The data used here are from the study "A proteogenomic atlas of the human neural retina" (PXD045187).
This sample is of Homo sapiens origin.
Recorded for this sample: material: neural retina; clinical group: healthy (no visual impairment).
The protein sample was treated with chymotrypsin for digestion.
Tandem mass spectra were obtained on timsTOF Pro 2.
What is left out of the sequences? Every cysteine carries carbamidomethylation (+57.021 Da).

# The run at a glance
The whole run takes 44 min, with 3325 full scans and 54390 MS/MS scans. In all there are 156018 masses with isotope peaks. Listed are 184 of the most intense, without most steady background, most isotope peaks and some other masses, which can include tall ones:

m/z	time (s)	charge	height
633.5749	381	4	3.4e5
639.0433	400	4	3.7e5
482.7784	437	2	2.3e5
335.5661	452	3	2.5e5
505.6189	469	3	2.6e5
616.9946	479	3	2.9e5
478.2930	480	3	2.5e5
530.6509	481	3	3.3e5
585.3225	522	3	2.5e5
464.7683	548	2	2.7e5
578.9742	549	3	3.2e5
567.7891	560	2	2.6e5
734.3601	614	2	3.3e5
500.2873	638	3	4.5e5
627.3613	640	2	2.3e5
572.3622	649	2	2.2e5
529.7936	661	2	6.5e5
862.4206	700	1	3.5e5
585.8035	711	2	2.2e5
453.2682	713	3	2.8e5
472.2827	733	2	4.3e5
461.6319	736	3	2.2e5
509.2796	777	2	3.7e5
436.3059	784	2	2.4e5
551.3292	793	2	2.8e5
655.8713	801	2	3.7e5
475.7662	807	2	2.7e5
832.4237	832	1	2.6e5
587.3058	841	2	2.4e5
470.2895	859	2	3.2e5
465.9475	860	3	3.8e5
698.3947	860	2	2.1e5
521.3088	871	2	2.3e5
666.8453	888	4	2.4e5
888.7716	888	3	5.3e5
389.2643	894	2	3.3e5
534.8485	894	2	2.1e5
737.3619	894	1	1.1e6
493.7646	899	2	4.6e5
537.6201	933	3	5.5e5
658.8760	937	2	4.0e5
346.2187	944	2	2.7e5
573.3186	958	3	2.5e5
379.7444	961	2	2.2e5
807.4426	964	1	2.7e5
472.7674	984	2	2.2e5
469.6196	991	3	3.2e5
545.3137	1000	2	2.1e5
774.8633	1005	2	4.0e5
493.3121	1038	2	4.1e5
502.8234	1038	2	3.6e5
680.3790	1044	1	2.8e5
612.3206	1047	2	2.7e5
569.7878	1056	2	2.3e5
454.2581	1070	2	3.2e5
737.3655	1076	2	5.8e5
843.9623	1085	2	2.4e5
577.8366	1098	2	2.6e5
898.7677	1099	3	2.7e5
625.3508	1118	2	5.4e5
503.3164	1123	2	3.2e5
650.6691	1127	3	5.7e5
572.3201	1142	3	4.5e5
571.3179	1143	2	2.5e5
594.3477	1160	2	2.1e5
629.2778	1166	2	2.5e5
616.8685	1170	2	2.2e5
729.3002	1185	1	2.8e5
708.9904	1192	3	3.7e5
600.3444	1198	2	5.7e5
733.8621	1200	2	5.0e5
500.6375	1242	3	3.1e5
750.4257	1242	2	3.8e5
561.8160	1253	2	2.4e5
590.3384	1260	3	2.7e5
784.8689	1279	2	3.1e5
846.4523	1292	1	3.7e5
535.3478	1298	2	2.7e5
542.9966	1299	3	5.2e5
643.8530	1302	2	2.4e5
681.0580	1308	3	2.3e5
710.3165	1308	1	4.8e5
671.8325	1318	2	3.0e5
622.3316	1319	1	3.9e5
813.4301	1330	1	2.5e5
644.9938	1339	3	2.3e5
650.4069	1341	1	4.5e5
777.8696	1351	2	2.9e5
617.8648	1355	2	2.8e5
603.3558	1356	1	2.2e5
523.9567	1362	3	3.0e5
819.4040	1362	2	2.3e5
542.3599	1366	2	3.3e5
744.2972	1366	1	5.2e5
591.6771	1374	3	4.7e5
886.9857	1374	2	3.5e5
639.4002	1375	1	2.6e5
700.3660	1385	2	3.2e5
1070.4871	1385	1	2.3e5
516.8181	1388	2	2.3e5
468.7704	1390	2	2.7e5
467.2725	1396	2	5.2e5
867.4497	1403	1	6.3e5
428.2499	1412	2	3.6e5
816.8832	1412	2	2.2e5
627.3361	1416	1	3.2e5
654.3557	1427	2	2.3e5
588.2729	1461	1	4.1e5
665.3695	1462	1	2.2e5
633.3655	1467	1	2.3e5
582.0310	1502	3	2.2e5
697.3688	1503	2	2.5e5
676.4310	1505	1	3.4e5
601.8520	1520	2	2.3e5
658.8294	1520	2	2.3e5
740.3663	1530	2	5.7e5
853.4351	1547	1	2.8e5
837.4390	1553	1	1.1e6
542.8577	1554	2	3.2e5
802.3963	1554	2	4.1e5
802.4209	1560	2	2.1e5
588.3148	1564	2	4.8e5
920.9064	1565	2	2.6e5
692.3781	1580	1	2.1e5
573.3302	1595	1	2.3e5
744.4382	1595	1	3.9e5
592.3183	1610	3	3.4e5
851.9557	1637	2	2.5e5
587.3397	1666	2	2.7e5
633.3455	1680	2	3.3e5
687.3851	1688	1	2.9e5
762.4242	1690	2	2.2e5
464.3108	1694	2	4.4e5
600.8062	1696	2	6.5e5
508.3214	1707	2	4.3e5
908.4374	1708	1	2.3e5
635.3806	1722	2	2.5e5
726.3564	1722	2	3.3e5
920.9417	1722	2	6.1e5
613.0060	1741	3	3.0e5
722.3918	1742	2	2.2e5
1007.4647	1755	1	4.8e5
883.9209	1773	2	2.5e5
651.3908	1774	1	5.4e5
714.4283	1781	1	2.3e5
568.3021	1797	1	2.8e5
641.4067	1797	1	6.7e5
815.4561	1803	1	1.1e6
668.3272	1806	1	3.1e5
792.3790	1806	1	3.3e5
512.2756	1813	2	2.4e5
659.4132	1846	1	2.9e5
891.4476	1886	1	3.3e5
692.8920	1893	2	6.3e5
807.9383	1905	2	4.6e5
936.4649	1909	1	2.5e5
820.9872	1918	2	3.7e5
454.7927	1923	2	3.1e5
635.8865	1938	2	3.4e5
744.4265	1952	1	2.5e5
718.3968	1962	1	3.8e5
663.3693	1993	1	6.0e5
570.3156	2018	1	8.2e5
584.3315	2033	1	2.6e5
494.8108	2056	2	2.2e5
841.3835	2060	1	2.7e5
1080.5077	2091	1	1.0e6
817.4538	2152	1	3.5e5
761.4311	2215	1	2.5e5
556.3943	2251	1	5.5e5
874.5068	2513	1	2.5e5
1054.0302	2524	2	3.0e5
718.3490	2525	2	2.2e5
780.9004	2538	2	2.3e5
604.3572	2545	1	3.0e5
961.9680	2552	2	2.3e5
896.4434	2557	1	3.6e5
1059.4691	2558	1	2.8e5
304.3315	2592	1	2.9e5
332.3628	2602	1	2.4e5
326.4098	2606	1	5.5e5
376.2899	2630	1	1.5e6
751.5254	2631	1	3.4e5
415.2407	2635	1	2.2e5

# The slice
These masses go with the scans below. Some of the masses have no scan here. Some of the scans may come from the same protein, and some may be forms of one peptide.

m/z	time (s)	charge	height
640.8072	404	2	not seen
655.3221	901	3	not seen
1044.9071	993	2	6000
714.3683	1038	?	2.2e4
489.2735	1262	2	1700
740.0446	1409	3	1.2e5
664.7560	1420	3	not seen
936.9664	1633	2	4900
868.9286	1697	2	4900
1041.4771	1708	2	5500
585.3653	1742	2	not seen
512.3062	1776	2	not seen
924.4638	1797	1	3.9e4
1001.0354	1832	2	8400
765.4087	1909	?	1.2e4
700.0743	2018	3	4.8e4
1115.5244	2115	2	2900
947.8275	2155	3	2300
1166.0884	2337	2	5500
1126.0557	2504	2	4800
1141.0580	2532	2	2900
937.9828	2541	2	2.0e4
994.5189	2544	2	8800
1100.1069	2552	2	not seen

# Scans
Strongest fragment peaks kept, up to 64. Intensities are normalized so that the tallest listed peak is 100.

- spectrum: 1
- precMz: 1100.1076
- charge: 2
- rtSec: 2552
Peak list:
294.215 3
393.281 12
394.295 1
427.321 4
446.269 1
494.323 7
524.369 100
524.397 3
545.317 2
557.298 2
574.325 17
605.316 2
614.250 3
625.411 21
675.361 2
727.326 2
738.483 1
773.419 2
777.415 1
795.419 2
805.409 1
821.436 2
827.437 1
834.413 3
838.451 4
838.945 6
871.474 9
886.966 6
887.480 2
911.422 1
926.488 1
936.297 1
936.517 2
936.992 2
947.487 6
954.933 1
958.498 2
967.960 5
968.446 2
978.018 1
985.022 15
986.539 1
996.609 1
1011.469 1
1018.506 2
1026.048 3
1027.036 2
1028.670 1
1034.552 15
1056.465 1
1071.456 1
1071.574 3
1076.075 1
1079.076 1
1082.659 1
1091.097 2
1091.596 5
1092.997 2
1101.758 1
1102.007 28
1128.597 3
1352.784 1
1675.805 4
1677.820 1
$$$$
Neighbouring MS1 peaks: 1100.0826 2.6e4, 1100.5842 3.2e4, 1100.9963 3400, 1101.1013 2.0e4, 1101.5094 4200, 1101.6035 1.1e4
Peak labels: 625.411 = y6, 738.483 = y7, 574.325 = b5, 871.474 = b8, 958.498 = b9, 1071.574 = b10, 1128.597 = b11, 838.451 = b16(2+), 886.966 = b17(2+), 985.022 = b19(2+), 1034.552 = b20(2+), 996.609 = y9-18, 926.488 = b18-18(2+), 1026.048 = b20-17(2+), 1091.097 = precursor-18(2+), 1091.596 = precursor-17(2+), 838.945 = b16(2+) M+1, 887.480 = b17(2+) M+1
Ranked matches:
1) KMSVQPTVSLGGFEITPPVVL (0.99)
Protein: Nucleophosmin (NPM1, P06748)

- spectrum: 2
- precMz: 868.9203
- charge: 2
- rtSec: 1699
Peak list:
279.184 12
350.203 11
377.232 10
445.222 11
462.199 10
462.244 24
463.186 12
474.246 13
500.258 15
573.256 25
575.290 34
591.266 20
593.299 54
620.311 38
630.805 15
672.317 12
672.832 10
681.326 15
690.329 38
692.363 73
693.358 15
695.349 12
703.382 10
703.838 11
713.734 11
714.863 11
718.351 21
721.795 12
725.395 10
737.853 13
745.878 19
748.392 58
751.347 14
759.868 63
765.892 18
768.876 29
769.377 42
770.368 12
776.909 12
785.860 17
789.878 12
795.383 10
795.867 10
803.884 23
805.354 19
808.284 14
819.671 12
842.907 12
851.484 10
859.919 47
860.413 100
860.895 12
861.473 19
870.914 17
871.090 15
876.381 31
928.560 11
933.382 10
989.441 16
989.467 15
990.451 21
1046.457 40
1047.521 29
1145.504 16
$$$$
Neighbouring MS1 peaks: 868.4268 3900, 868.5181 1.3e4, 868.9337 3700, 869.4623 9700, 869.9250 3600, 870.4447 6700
Peak labels: 620.311 = y6, 748.392 = y7, 861.473 = y8, 1047.521 = y10, 718.351 = y13(2+), 768.876 = y14(2+), 462.199 = b4, 591.266 = b5, 690.329 = b6, 805.354 = b7, 876.381 = b8, 989.467 = b9, 695.349 = b13(2+), 759.868 = b14(2+), 573.256 = b5-18, 672.317 = b6-18, 751.347 = b14-17(2+), 859.919 = precursor-18(2+), 860.413 = precursor-17(2+), 769.377 = y14(2+) M+1
Ranked matches:
1) SLTCEVDALKGTNESL (0.99)
Protein: Vimentin (VIM, P08670)

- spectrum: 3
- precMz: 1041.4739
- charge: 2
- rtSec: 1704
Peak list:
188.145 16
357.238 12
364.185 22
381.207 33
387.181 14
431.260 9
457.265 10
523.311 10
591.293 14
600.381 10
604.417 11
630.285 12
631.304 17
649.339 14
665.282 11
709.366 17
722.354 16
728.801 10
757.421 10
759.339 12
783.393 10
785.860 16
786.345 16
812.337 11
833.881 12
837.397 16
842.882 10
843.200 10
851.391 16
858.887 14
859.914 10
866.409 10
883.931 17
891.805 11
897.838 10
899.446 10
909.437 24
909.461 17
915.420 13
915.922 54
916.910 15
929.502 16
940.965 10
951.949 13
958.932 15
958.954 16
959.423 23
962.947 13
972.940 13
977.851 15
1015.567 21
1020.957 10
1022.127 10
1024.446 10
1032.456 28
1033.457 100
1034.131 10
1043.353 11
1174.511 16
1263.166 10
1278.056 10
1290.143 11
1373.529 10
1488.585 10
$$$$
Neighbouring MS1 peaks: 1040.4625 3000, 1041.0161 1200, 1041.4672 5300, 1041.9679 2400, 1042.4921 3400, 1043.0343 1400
Peak labels: 709.366 = y6, 909.437 = y8, 759.339 = b6, 915.420 = b7, 851.391 = b14(2+), 958.932 = b16(2+), 785.860 = b13-18(2+), 786.345 = b13-17(2+), 842.882 = b14-17(2+), 1032.456 = precursor-18(2+), 959.423 = b16(2+) M+1
Ranked matches:
1) QEEMLQREEAENTLQSF (0.90)
Protein: Vimentin (VIM, P08670)

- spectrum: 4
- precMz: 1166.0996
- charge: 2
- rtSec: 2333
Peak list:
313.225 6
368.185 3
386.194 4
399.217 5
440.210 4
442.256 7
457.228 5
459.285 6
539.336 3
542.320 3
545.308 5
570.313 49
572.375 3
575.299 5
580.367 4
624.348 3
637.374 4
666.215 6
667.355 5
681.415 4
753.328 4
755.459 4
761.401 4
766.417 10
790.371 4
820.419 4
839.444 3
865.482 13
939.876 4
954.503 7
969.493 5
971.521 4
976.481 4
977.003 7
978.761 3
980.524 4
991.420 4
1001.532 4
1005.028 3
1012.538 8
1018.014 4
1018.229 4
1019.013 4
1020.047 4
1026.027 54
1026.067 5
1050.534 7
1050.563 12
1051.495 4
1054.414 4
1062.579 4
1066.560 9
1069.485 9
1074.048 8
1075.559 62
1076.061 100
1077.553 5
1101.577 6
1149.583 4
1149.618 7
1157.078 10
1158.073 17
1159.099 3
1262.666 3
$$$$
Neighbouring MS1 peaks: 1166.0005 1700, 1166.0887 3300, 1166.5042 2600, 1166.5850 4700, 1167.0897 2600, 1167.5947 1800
Peak labels: 637.374 = y5, 839.444 = y7, 954.503 = y8, 1069.485 = y9, 1074.048 = y19(2+), 667.355 = b6, 766.417 = b7, 865.482 = b8, 1050.563 = b10, 1149.618 = b11, 1262.666 = b12, 976.481 = b18(2+), 1026.027 = b19(2+), 1075.559 = b20(2+), 1051.495 = y9-18, 1001.532 = y18-17(2+), 1066.560 = b20-18(2+), 1157.078 = precursor-18(2+), 399.217 = AVID internal, 1076.061 = b20(2+) M+1
Ranked matches:
1) ALQEQPVVNAVIDDTTKEVVY (0.99)
Protein: Dihydrolipoyllysine-residue succinyltransferase component of 2-oxoglutarate dehydrogenase complex, mitochondrial (DLST, P36957)

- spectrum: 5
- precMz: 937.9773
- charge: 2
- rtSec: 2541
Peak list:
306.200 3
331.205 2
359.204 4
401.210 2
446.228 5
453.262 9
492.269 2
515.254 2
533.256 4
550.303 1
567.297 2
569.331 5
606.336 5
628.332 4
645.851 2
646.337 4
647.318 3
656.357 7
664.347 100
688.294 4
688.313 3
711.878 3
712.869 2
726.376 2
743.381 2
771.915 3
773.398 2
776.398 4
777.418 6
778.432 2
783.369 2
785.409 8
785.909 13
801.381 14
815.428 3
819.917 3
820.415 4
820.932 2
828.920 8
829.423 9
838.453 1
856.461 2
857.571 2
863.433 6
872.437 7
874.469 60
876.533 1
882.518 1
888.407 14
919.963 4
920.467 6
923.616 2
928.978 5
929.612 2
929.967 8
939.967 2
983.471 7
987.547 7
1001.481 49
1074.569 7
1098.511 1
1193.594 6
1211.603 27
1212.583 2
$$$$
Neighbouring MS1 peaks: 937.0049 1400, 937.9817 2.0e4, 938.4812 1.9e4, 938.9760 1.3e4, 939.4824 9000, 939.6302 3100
Peak labels: 567.297 = y5, 664.347 = y6, 777.418 = y7, 874.469 = y8, 987.547 = y9, 1074.569 = y10, 688.294 = b6, 801.381 = b7, 888.407 = b8, 1001.481 = b9, 1098.511 = b10, 1211.603 = b11, 606.336 = b11(2+), 711.878 = b13(2+), 785.409 = b14(2+), 828.920 = b15(2+), 872.437 = b16(2+), 646.337 = y6-18, 647.318 = y6-17, 856.461 = y8-18, 771.915 = y14-17(2+), 783.369 = b7-18, 983.471 = b9-18, 1193.594 = b11-18, 645.851 = b12-18(2+), 776.398 = b14-18(2+), 819.917 = b15-18(2+), 820.415 = b15-17(2+), 863.433 = b16-18(2+), 928.978 = precursor-18(2+), 778.432 = y7 M+1, 785.909 = b14(2+) M+1, 829.423 = b15(2+) M+1
Ranked matches:
1) EGEESRISLPLPNFSSL (0.99)
Protein: Vimentin (VIM, P08670)

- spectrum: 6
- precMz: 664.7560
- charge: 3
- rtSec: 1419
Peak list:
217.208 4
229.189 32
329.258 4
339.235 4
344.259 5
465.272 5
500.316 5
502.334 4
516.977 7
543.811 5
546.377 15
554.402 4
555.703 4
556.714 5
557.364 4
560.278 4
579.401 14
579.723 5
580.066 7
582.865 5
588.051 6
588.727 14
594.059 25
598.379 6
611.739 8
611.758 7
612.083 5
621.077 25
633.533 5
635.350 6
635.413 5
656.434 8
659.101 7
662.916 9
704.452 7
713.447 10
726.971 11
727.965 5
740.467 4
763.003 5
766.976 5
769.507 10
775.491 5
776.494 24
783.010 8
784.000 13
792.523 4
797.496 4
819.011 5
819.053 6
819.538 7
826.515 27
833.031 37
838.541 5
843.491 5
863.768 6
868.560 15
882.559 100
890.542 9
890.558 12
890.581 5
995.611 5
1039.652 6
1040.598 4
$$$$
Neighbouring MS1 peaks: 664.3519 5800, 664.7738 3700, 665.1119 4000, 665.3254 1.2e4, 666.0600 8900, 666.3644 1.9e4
Peak labels: 826.515 = y8, 783.010 = y16(2+), 890.558 = y18(2+), 769.507 = b8, 868.560 = b9, 833.031 = b17(2+), 882.559 = b18(2+), 659.101 = precursor-17(3+)
Ranked matches:
1) VIKSKGGVVGIKVDKGVVPL (0.85)
Protein: Fructose-bisphosphate aldolase A (ALDOA, P04075)

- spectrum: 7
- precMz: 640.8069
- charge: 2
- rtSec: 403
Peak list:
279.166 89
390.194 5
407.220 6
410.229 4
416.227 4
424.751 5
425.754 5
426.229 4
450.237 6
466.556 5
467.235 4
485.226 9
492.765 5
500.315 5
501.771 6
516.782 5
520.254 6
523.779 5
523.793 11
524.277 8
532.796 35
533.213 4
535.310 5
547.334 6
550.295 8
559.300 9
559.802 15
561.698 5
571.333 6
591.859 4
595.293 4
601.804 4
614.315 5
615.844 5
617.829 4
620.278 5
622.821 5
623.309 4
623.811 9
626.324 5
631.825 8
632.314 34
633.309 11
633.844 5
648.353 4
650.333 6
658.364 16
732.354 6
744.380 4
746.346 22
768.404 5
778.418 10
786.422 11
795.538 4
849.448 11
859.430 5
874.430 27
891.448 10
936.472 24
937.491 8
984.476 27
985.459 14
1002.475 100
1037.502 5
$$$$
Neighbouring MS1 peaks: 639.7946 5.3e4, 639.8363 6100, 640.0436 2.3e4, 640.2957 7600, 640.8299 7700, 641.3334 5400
Peak labels: 650.333 = y5, 778.418 = y6, 849.448 = y7, 936.472 = y8, 746.346 = b7, 874.430 = b8, 1002.475 = b9, 633.309 = y5-17, 416.227 = y7-18(2+), 523.779 = y9-18(2+), 524.277 = y9-17(2+), 984.476 = b9-18, 985.459 = b9-17, 631.825 = precursor-18(2+), 632.314 = precursor-17(2+), 937.491 = y8 M+1
Ranked matches:
1) SEQSAKDKQPY (0.99)
Protein: High mobility group protein B2 (HMGB2, P26583)

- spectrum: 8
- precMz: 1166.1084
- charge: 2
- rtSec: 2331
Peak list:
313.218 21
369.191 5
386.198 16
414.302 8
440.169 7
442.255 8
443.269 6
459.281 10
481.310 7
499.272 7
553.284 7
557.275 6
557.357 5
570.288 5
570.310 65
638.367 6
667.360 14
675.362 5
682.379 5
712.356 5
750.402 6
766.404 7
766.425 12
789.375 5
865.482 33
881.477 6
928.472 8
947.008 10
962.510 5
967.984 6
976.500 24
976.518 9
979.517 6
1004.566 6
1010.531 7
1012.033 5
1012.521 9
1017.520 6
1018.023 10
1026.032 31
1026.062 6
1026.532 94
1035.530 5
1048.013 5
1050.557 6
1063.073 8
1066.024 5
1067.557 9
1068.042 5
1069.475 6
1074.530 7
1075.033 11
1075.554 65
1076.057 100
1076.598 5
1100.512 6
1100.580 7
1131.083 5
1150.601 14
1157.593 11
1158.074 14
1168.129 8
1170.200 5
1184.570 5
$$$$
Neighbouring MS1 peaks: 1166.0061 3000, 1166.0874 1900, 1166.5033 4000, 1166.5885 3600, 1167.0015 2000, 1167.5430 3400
The same precursor as scan 4 and at about the same time. The peaks in common include scan 4's b6, b7, b8, b10, b18(2+), b19(2+), b20(2+) and y9.
Peak labels: 1069.475 = y9, 881.477 = y16(2+), 570.288 = b5, 667.360 = b6, 766.404 = b7, 865.482 = b8, 979.517 = b9, 1050.557 = b10, 976.500 = b18(2+), 1026.032 = b19(2+), 1075.554 = b20(2+), 962.510 = b9-17, 967.984 = b18-17(2+), 1017.520 = b19-17(2+), 1157.593 = precursor-17(2+), 1018.023 = b19-17(2+) M+1, 1076.057 = b20(2+) M+1
Ranked matches:
1) ALQEQPVVNAVIDDTTKEVVY (0.99)
Protein: Dihydrolipoyllysine-residue succinyltransferase component of 2-oxoglutarate dehydrogenase complex, mitochondrial (DLST, P36957)

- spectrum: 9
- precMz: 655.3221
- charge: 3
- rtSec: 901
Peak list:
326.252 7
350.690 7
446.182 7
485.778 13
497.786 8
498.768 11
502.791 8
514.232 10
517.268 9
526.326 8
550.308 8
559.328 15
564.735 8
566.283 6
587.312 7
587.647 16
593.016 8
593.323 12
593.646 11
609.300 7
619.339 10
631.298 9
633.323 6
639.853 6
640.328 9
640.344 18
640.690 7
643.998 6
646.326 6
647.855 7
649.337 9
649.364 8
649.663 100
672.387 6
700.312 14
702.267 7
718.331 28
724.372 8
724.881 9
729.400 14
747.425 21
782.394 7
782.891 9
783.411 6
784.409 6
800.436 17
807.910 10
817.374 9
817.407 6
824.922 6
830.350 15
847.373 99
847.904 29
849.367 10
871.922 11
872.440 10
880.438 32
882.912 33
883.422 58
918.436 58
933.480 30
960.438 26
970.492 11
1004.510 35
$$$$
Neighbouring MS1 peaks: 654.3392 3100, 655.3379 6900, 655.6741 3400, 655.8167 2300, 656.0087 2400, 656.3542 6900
Peak labels: 619.339 = y5, 747.425 = y6, 933.480 = y8, 1004.510 = y9, 559.328 = y10(2+), 724.372 = y13(2+), 882.912 = y16(2+), 918.436 = y17(2+), 517.268 = b5, 631.298 = b6, 718.331 = b7, 847.373 = b8, 960.438 = b9, 609.300 = b12(2+), 880.438 = b17(2+), 729.400 = y6-18, 550.308 = y10-18(2+), 700.312 = b7-18, 830.350 = b8-17, 807.910 = b16-17(2+), 871.922 = b17-17(2+), 649.337 = precursor-18(3+), 649.663 = precursor-17(3+), 724.881 = y13(2+) M+1, 883.422 = y16(2+) M+1
Ranked matches:
1) KAAMDNSEIAGEKKSAQW (0.99)
Protein: MICOS complex subunit MIC60 (IMMT, Q16891)

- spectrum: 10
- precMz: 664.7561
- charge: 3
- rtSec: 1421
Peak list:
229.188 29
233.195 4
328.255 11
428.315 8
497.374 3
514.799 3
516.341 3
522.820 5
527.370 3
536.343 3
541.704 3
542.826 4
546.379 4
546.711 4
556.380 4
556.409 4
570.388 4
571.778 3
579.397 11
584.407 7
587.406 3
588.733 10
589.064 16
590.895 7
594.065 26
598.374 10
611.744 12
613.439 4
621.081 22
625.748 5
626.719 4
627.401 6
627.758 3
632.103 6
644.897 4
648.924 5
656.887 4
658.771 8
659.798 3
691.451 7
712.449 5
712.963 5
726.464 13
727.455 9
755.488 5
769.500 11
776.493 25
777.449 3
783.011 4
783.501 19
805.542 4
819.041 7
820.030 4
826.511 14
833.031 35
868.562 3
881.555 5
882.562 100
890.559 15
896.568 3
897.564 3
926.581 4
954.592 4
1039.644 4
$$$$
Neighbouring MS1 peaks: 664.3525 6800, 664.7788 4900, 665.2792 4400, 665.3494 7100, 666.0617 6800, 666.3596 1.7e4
The same precursor as scan 6 and at about the same time. Shared peaks include that scan's b8, b9, b17(2+), b18(2+), y8, y16(2+) and y18(2+).
Peak labels: 727.455 = y7, 826.511 = y8, 954.592 = y9, 783.011 = y16(2+), 890.559 = y18(2+), 556.380 = b5, 769.500 = b8, 868.562 = b9, 783.501 = b16(2+), 833.031 = b17(2+), 882.562 = b18(2+), 881.555 = y18-18(2+), 658.771 = precursor-18(3+)
Ranked matches:
1) VIKSKGGVVGIKVDKGVVPL (0.99)
Protein: Fructose-bisphosphate aldolase A (ALDOA, P04075)

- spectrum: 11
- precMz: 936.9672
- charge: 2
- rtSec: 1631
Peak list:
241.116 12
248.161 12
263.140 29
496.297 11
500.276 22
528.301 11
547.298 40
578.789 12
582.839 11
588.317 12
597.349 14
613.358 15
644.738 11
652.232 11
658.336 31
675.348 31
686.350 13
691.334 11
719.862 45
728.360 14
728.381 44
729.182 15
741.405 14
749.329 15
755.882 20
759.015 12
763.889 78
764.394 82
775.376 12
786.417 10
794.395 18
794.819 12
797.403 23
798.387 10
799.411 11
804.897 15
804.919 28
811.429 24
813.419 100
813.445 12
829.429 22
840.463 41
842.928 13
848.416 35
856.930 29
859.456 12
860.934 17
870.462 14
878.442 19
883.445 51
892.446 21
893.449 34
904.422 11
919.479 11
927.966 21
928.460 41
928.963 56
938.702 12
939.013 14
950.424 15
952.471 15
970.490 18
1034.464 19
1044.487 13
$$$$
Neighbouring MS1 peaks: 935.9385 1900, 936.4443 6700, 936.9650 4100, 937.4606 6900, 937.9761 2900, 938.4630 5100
Peak labels: 675.348 = y7, 904.422 = y10, 741.405 = b6, 840.463 = b7, 728.360 = b13(2+), 763.889 = b14(2+), 813.419 = b15(2+), 856.930 = b16(2+), 892.446 = b17(2+), 829.429 = y9-18, 952.471 = b8-17, 719.862 = b13-17(2+), 804.897 = b15-17(2+), 848.416 = b16-17(2+), 883.445 = b17-18(2+), 927.966 = precursor-18(2+), 928.460 = precursor-17(2+), 764.394 = b14(2+) M+1, 928.963 = precursor-17(2+) M+1
Ranked matches:
1) QDLKQQVEGTAQEAVSAA (0.99)
Protein: Adipogenesis regulatory factor (ADIRF, Q15847)

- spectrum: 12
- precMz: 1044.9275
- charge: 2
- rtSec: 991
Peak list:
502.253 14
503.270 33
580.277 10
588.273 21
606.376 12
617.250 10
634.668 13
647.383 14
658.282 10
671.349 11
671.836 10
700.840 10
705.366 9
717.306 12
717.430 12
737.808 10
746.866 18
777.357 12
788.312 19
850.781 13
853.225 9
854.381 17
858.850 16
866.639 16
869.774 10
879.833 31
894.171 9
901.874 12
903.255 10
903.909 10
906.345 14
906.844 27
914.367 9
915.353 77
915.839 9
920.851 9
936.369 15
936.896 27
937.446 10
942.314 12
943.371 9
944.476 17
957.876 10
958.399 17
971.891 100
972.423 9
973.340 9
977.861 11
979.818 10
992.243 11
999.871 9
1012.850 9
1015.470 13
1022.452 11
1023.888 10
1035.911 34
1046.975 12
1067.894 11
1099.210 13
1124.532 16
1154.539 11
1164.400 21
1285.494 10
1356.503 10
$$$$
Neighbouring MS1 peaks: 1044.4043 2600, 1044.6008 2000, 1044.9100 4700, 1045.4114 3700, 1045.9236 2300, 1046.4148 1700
Peak labels: 936.896 = y17(2+), 588.273 = b5, 717.306 = b6, 854.381 = b7, 1285.494 = b11, 879.833 = b16(2+), 915.353 = b17(2+), 971.891 = b18(2+), 906.345 = b17-18(2+), 906.844 = b17-17(2+), 1035.911 = precursor-18(2+), 915.839 = b17(2+) M+1
Ranked matches:
1) SEEELEHSQDTDADDGALQ (0.75)
Protein: RNA-binding protein Raly (RALY, Q9UKM9), if the peptide is right

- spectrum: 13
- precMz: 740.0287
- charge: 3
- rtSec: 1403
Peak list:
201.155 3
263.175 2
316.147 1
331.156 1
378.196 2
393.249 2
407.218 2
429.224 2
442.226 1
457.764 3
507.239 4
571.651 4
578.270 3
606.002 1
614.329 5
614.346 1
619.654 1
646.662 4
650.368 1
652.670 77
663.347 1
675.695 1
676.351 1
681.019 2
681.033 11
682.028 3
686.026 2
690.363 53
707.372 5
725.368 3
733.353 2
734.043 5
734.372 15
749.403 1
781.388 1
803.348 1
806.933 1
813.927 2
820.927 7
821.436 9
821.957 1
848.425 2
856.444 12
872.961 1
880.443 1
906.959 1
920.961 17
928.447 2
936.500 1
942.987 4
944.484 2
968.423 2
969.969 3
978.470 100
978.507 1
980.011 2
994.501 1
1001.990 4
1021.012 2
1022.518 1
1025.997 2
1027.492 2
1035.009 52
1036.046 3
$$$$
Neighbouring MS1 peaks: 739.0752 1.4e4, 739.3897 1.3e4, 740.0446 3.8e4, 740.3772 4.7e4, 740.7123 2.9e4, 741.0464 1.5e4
Peak labels: 578.270 = y5, 880.443 = y15(2+), 944.484 = y16(2+), 1001.990 = y17(2+), 707.372 = b12(2+), 820.927 = b14(2+), 856.444 = b15(2+), 920.961 = b16(2+), 978.470 = b17(2+), 1035.009 = b18(2+), 969.969 = b17-17(2+), 1025.997 = b18-18(2+), 734.043 = precursor-18(3+), 734.372 = precursor-17(3+), 821.436 = b14(2+) M+1
Ranked matches:
1) TNDKARVEVERDNLAEDIM (0.99)
Protein: Vimentin (VIM, P08670)

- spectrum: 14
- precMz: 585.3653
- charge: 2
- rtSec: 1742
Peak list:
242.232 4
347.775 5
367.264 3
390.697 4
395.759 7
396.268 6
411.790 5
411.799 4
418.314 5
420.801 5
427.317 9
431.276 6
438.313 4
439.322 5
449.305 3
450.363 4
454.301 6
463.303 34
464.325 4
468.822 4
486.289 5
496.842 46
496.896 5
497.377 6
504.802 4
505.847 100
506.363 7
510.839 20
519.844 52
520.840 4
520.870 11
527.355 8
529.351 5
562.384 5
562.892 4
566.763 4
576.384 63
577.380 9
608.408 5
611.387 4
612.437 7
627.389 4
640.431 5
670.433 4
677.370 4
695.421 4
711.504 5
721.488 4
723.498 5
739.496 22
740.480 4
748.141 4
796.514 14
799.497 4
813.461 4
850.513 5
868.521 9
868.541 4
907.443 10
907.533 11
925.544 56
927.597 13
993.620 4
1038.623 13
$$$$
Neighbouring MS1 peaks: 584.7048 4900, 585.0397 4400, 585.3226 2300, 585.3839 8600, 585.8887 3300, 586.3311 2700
Peak labels: 799.497 = y7, 927.597 = y8, 520.840 = y9(2+), 739.496 = b6, 868.521 = b7, 925.544 = b8, 1038.623 = b9, 721.488 = b6-18, 850.513 = b7-18, 907.533 = b8-18
Ranked matches:
1) ELKRIVEGIL (0.99)
Protein: Elongin-B (ELOB, Q15370)

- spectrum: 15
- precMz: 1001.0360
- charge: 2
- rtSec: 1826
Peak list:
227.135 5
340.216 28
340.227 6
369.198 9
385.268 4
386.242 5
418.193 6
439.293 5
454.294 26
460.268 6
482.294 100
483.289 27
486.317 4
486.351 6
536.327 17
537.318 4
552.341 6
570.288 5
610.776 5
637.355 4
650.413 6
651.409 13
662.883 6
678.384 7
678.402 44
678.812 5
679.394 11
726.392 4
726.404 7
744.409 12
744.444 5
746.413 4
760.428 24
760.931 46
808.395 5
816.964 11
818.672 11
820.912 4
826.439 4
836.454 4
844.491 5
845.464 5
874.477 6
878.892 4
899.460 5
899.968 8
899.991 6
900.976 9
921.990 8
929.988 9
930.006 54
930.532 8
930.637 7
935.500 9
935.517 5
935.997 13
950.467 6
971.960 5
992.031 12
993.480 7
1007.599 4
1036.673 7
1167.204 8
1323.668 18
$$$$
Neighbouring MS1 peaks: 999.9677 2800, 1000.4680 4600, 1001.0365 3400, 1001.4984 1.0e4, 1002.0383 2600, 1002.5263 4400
Peak labels: 744.409 = y7, 1323.668 = y14, 760.428 = y16(2+), 816.964 = y17(2+), 930.006 = y19(2+), 678.384 = b7, 899.968 = b19(2+), 935.500 = b20(2+), 726.392 = y7-18, 826.439 = y8-17, 992.031 = precursor-18(2+), 935.997 = b20(2+) M+1
Ranked matches:
1) AAPELPVPTGGPAVGAREQAL (0.85)
Protein: V-type proton ATPase subunit B, brain isoform (ATP6V1B2, P21281)

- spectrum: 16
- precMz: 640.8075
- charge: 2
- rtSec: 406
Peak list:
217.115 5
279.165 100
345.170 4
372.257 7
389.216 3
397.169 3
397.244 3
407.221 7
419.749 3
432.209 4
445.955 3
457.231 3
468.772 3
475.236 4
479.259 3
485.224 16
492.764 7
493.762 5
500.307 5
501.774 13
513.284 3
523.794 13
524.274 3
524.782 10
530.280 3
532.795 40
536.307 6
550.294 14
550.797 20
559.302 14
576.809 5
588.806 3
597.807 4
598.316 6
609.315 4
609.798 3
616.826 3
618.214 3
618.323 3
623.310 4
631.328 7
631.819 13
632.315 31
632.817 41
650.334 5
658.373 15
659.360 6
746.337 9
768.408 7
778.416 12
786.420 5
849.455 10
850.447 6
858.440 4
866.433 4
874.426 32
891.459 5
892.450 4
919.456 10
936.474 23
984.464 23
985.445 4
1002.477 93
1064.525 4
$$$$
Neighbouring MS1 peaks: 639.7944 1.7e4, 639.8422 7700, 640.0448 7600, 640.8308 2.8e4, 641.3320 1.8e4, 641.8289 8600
The same precursor as scan 7 and at about the same time. Recurring here: scan 7's b7, b8, b9, y5, y6, y7 and y8.
Peak labels: 650.334 = y5, 778.416 = y6, 849.455 = y7, 936.474 = y8, 1064.525 = y9, 532.795 = y9(2+), 631.328 = b6, 746.337 = b7, 874.426 = b8, 1002.477 = b9, 550.294 = b10(2+), 919.456 = y8-17, 524.274 = y9-17(2+), 588.806 = y10-17(2+), 984.464 = b9-18, 985.445 = b9-17, 492.764 = b9-18(2+), 631.819 = precursor-18(2+), 632.315 = precursor-17(2+), 632.817 = precursor-17(2+) M+1, 850.447 = y7 M+1
Ranked matches:
1) SEQSAKDKQPY (0.99)
Protein: High mobility group protein B2 (HMGB2, P26583)

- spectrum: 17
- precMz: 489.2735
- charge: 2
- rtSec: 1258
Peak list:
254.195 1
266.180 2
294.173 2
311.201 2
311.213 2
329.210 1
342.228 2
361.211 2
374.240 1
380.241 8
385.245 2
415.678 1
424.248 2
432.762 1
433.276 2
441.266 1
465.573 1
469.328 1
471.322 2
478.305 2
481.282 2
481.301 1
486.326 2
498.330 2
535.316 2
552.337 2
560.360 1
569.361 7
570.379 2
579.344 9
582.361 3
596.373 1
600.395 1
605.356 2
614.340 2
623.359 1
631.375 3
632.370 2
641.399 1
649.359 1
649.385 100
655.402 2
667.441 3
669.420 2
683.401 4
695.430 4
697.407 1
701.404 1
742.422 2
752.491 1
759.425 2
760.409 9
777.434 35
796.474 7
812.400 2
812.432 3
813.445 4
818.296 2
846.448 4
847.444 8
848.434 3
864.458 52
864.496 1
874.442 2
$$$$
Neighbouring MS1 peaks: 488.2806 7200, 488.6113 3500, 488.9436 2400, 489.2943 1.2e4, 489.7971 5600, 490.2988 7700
Peak labels: 552.337 = y4, 649.359 = y5, 777.434 = y6, 864.458 = y7, 582.361 = b5, 695.430 = b6, 796.474 = b7, 631.375 = y5-18, 632.370 = y5-17, 759.425 = y6-18, 760.409 = y6-17, 846.448 = y7-18, 847.444 = y7-17, 848.434 = y7-17 M+1
Ranked matches:
1) LSQPRLTY (0.99)
Protein: V-type proton ATPase subunit B, brain isoform (ATP6V1B2, P21281)

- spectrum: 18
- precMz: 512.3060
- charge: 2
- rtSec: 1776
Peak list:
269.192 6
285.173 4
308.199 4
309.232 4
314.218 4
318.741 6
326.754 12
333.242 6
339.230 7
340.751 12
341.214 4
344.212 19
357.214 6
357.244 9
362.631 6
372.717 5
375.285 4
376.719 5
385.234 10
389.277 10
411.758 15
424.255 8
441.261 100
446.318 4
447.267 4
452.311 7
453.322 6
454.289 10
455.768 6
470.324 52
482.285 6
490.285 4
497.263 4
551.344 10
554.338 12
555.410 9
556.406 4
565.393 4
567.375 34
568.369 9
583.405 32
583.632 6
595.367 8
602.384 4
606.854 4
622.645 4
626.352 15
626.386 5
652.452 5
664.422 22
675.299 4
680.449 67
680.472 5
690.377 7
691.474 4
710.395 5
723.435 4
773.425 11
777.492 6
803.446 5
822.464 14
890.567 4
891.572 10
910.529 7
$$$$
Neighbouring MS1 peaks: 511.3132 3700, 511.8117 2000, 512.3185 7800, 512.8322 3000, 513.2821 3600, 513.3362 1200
Peak labels: 910.529 = y8, 455.768 = y8(2+), 357.214 = b3, 680.449 = b6, 777.492 = b7, 890.567 = b8, 652.452 = a6
Ranked matches:
1) IDKLLPPID (0.99)
Protein: Acyl-protein thioesterase 1 (LYPLA1, O75608)

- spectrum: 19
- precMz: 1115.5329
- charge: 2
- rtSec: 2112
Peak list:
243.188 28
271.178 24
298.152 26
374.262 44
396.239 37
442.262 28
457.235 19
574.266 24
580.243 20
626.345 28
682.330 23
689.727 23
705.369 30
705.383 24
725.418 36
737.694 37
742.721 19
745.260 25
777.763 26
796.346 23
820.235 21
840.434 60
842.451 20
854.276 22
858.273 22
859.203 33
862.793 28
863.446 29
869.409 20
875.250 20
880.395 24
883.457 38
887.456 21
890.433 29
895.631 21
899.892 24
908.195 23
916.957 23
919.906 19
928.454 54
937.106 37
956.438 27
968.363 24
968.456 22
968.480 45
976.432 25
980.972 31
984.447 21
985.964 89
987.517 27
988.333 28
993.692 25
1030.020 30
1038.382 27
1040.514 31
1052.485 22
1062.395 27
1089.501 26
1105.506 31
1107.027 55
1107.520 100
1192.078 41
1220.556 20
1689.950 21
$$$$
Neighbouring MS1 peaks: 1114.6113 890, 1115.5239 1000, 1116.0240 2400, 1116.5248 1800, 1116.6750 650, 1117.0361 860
Peak labels: 705.369 = y6, 890.433 = y8, 626.345 = b7, 725.418 = b8, 840.434 = b9, 968.480 = b10, 928.454 = b19(2+), 985.964 = b20(2+), 919.906 = b19-17(2+), 1107.027 = precursor-17(2+), 1107.520 = precursor-17(2+) M+1
Ranked matches:
1) GAAAQQVVDQATEAGQKAMDQL (0.60)
Protein: Adipogenesis regulatory factor (ADIRF, Q15847), if the peptide is right

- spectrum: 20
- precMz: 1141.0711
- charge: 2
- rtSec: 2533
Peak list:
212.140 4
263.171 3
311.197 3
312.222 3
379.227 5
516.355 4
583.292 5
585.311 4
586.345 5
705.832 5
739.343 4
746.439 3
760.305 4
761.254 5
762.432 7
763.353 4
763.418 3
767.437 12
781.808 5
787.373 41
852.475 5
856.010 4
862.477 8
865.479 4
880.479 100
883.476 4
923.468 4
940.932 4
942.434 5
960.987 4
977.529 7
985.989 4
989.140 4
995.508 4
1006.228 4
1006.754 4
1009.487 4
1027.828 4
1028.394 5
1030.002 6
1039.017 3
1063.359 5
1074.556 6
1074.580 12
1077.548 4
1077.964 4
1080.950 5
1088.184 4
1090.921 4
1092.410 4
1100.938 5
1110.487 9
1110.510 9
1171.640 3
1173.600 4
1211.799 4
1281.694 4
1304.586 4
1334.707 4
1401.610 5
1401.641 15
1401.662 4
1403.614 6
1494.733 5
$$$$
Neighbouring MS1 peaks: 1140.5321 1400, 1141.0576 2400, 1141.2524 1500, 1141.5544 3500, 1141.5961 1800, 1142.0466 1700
Peak labels: 787.373 = y7, 1110.510 = y10, 1304.586 = y12, 1401.662 = y13, 880.479 = b9, 977.529 = b10, 1074.580 = b11, 1171.640 = b12, 862.477 = b9-18, 852.475 = a9
Ranked matches:
1) GGPVVDEILPPPPPEPPTESAW (0.60)
Protein: Zinc finger CCCH domain-containing protein 18 (ZC3H18, Q86VM9), if the peptide is right

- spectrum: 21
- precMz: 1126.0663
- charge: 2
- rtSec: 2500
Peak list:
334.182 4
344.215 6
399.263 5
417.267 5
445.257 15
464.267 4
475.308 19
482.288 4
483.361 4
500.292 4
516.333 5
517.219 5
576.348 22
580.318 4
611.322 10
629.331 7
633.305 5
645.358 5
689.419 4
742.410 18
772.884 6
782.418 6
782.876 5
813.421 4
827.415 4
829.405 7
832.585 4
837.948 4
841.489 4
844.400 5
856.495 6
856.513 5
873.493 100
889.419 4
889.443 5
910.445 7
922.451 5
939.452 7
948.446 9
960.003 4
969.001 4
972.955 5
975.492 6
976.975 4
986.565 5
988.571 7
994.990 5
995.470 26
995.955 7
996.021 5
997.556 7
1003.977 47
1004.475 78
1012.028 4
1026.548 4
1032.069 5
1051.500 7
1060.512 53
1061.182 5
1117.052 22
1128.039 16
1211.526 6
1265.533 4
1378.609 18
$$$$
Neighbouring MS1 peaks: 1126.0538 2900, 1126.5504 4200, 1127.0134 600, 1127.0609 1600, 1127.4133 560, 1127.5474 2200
Peak labels: 689.419 = y6, 873.493 = y8, 986.565 = y9, 975.492 = y17(2+), 1032.069 = y18(2+), 1265.533 = b11, 633.305 = b11(2+), 1378.609 = b12, 939.452 = b17(2+), 1003.977 = b18(2+), 1060.512 = b19(2+), 772.884 = b14-18(2+), 829.405 = b15-18(2+), 994.990 = b18-18(2+), 995.470 = b18-17(2+), 1051.500 = b19-18(2+), 1117.052 = precursor-18(2+), 995.955 = b18-17(2+) M+1, 1004.475 = b18(2+) M+1
Ranked matches:
1) TSIGEDYDERVLPSITTEIL (0.90)
Protein: Prohibitin 1 (PHB1, P35232)

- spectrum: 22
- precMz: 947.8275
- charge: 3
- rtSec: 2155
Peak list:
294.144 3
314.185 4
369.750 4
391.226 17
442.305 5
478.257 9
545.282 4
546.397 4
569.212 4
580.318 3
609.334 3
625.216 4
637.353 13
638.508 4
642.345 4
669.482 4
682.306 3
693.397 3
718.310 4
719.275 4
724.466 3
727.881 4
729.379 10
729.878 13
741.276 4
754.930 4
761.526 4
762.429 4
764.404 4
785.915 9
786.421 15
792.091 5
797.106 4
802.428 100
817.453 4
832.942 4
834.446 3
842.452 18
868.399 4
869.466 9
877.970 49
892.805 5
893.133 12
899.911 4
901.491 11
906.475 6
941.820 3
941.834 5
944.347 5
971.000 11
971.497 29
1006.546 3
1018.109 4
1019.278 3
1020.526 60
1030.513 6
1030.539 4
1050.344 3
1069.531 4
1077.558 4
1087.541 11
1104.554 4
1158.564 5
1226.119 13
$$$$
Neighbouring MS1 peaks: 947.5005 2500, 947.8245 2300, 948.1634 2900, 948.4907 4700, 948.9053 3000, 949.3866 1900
Peak labels: 294.144 = y3, 802.428 = y8, 901.491 = y9, 1030.539 = y10, 1087.541 = y11, 1158.564 = y12, 729.379 = b15(2+), 785.915 = b16(2+), 842.452 = b17(2+), 877.970 = b18(2+), 906.475 = b19(2+), 971.000 = b20(2+), 1020.526 = b21(2+), 1104.554 = b23(2+), 1226.119 = b25(2+), 1069.531 = b12-17, 869.466 = b18-17(2+), 941.820 = precursor-18(3+), 729.878 = b15(2+) M+1, 786.421 = b16(2+) M+1
Ranked matches:
1) RTALPTSGSSAGELELLAGEVPARSPGAF (0.90)
Protein: Epsin-1 (EPN1, Q9Y6I3)

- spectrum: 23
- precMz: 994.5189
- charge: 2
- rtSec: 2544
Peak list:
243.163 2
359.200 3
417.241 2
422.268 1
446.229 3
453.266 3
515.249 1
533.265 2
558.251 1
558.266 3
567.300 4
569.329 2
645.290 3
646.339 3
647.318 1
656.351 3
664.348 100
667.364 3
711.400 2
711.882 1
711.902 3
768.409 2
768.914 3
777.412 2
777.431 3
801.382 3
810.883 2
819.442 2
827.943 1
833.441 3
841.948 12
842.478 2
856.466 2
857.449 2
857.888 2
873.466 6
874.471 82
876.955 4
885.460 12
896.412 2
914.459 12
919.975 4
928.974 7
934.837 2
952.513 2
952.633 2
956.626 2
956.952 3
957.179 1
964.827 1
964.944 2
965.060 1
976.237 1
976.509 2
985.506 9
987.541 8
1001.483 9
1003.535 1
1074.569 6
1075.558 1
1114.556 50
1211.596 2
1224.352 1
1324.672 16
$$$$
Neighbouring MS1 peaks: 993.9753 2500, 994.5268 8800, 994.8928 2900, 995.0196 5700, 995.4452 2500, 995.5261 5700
Against scan 5, the neutral mass is about 113.08 Da heavier. Shared peaks include that scan's y5, y6, y7, y8, y9 and y10. Shifted by that mass: scan 5's b6 to 801.382 (b7 here), b7 to 914.459 (b8 here), b8 to 1001.483 (b9 here), b9 to 1114.556 (b10 here), b10 to 1211.596 (b11 here).
Peak labels: 567.300 = y5, 664.348 = y6, 777.412 = y7, 874.471 = y8, 987.541 = y9, 1074.569 = y10, 873.466 = y16(2+), 558.251 = b5, 645.290 = b6, 801.382 = b7, 914.459 = b8, 1001.483 = b9, 1114.556 = b10, 1211.596 = b11, 1324.672 = b12, 711.400 = b13(2+), 768.409 = b14(2+), 841.948 = b15(2+), 885.460 = b16(2+), 928.974 = b17(2+), 646.339 = y6-18, 647.318 = y6-17, 856.466 = y8-18, 857.449 = y8-17, 896.412 = b8-18, 833.441 = b15-17(2+), 876.955 = b16-17(2+), 919.975 = b17-18(2+), 985.506 = precursor-18(2+), 656.351 = PLPNFS internal, 711.902 = b13(2+) M+1, 768.914 = b14(2+) M+1, 1075.558 = y10 M+1
Ranked matches:
1) LEGEESRISLPLPNFSSL (0.99)
Protein: Vimentin (VIM, P08670)

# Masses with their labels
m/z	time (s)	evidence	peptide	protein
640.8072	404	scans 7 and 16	SEQSAKDKQPY	HMGB2
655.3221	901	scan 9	KAAMDNSEIAGEKKSAQW	IMMT
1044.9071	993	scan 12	SEEELEHSQDTDADDGALQ (uncertain)	RALY, if the peptide is right
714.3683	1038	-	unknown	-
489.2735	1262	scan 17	LSQPRLTY	ATP6V1B2
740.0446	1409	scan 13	TNDKARVEVERDNLAEDIM	VIM
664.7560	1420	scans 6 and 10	VIKSKGGVVGIKVDKGVVPL	ALDOA
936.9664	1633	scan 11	QDLKQQVEGTAQEAVSAA	ADIRF
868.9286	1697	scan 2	SLTCEVDALKGTNESL	VIM
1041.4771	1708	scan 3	QEEMLQREEAENTLQSF	VIM
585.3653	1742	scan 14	ELKRIVEGIL	ELOB
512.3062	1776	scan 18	IDKLLPPID	LYPLA1
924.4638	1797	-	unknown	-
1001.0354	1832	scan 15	AAPELPVPTGGPAVGAREQAL	ATP6V1B2
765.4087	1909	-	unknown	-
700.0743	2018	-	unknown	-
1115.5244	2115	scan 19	GAAAQQVVDQATEAGQKAMDQL (uncertain)	ADIRF, if the peptide is right
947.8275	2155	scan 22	RTALPTSGSSAGELELLAGEVPARSPGAF	EPN1
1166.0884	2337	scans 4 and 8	ALQEQPVVNAVIDDTTKEVVY	DLST
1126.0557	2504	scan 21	TSIGEDYDERVLPSITTEIL	PHB1
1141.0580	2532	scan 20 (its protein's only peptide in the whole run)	GGPVVDEILPPPPPEPPTESAW (uncertain)	ZC3H18, if the peptide is right (rests on one peptide)
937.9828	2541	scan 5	EGEESRISLPLPNFSSL	VIM
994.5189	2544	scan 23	LEGEESRISLPLPNFSSL	VIM
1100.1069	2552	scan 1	KMSVQPTVSLGGFEITPPVVL	NPM1

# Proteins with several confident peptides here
- Scans 2, 3, 5, 13 and 23: 5 peptides of Vimentin (VIM, P08670). These scans cover residues 165-183, 190-206, 325-340 and 404-421 of its 466 residues.
- Scans 15 and 17: 2 peptides of V-type proton ATPase subunit B, brain isoform (ATP6V1B2, P21281). These scans cover residues 13-33 and 40-47 of its 511 residues.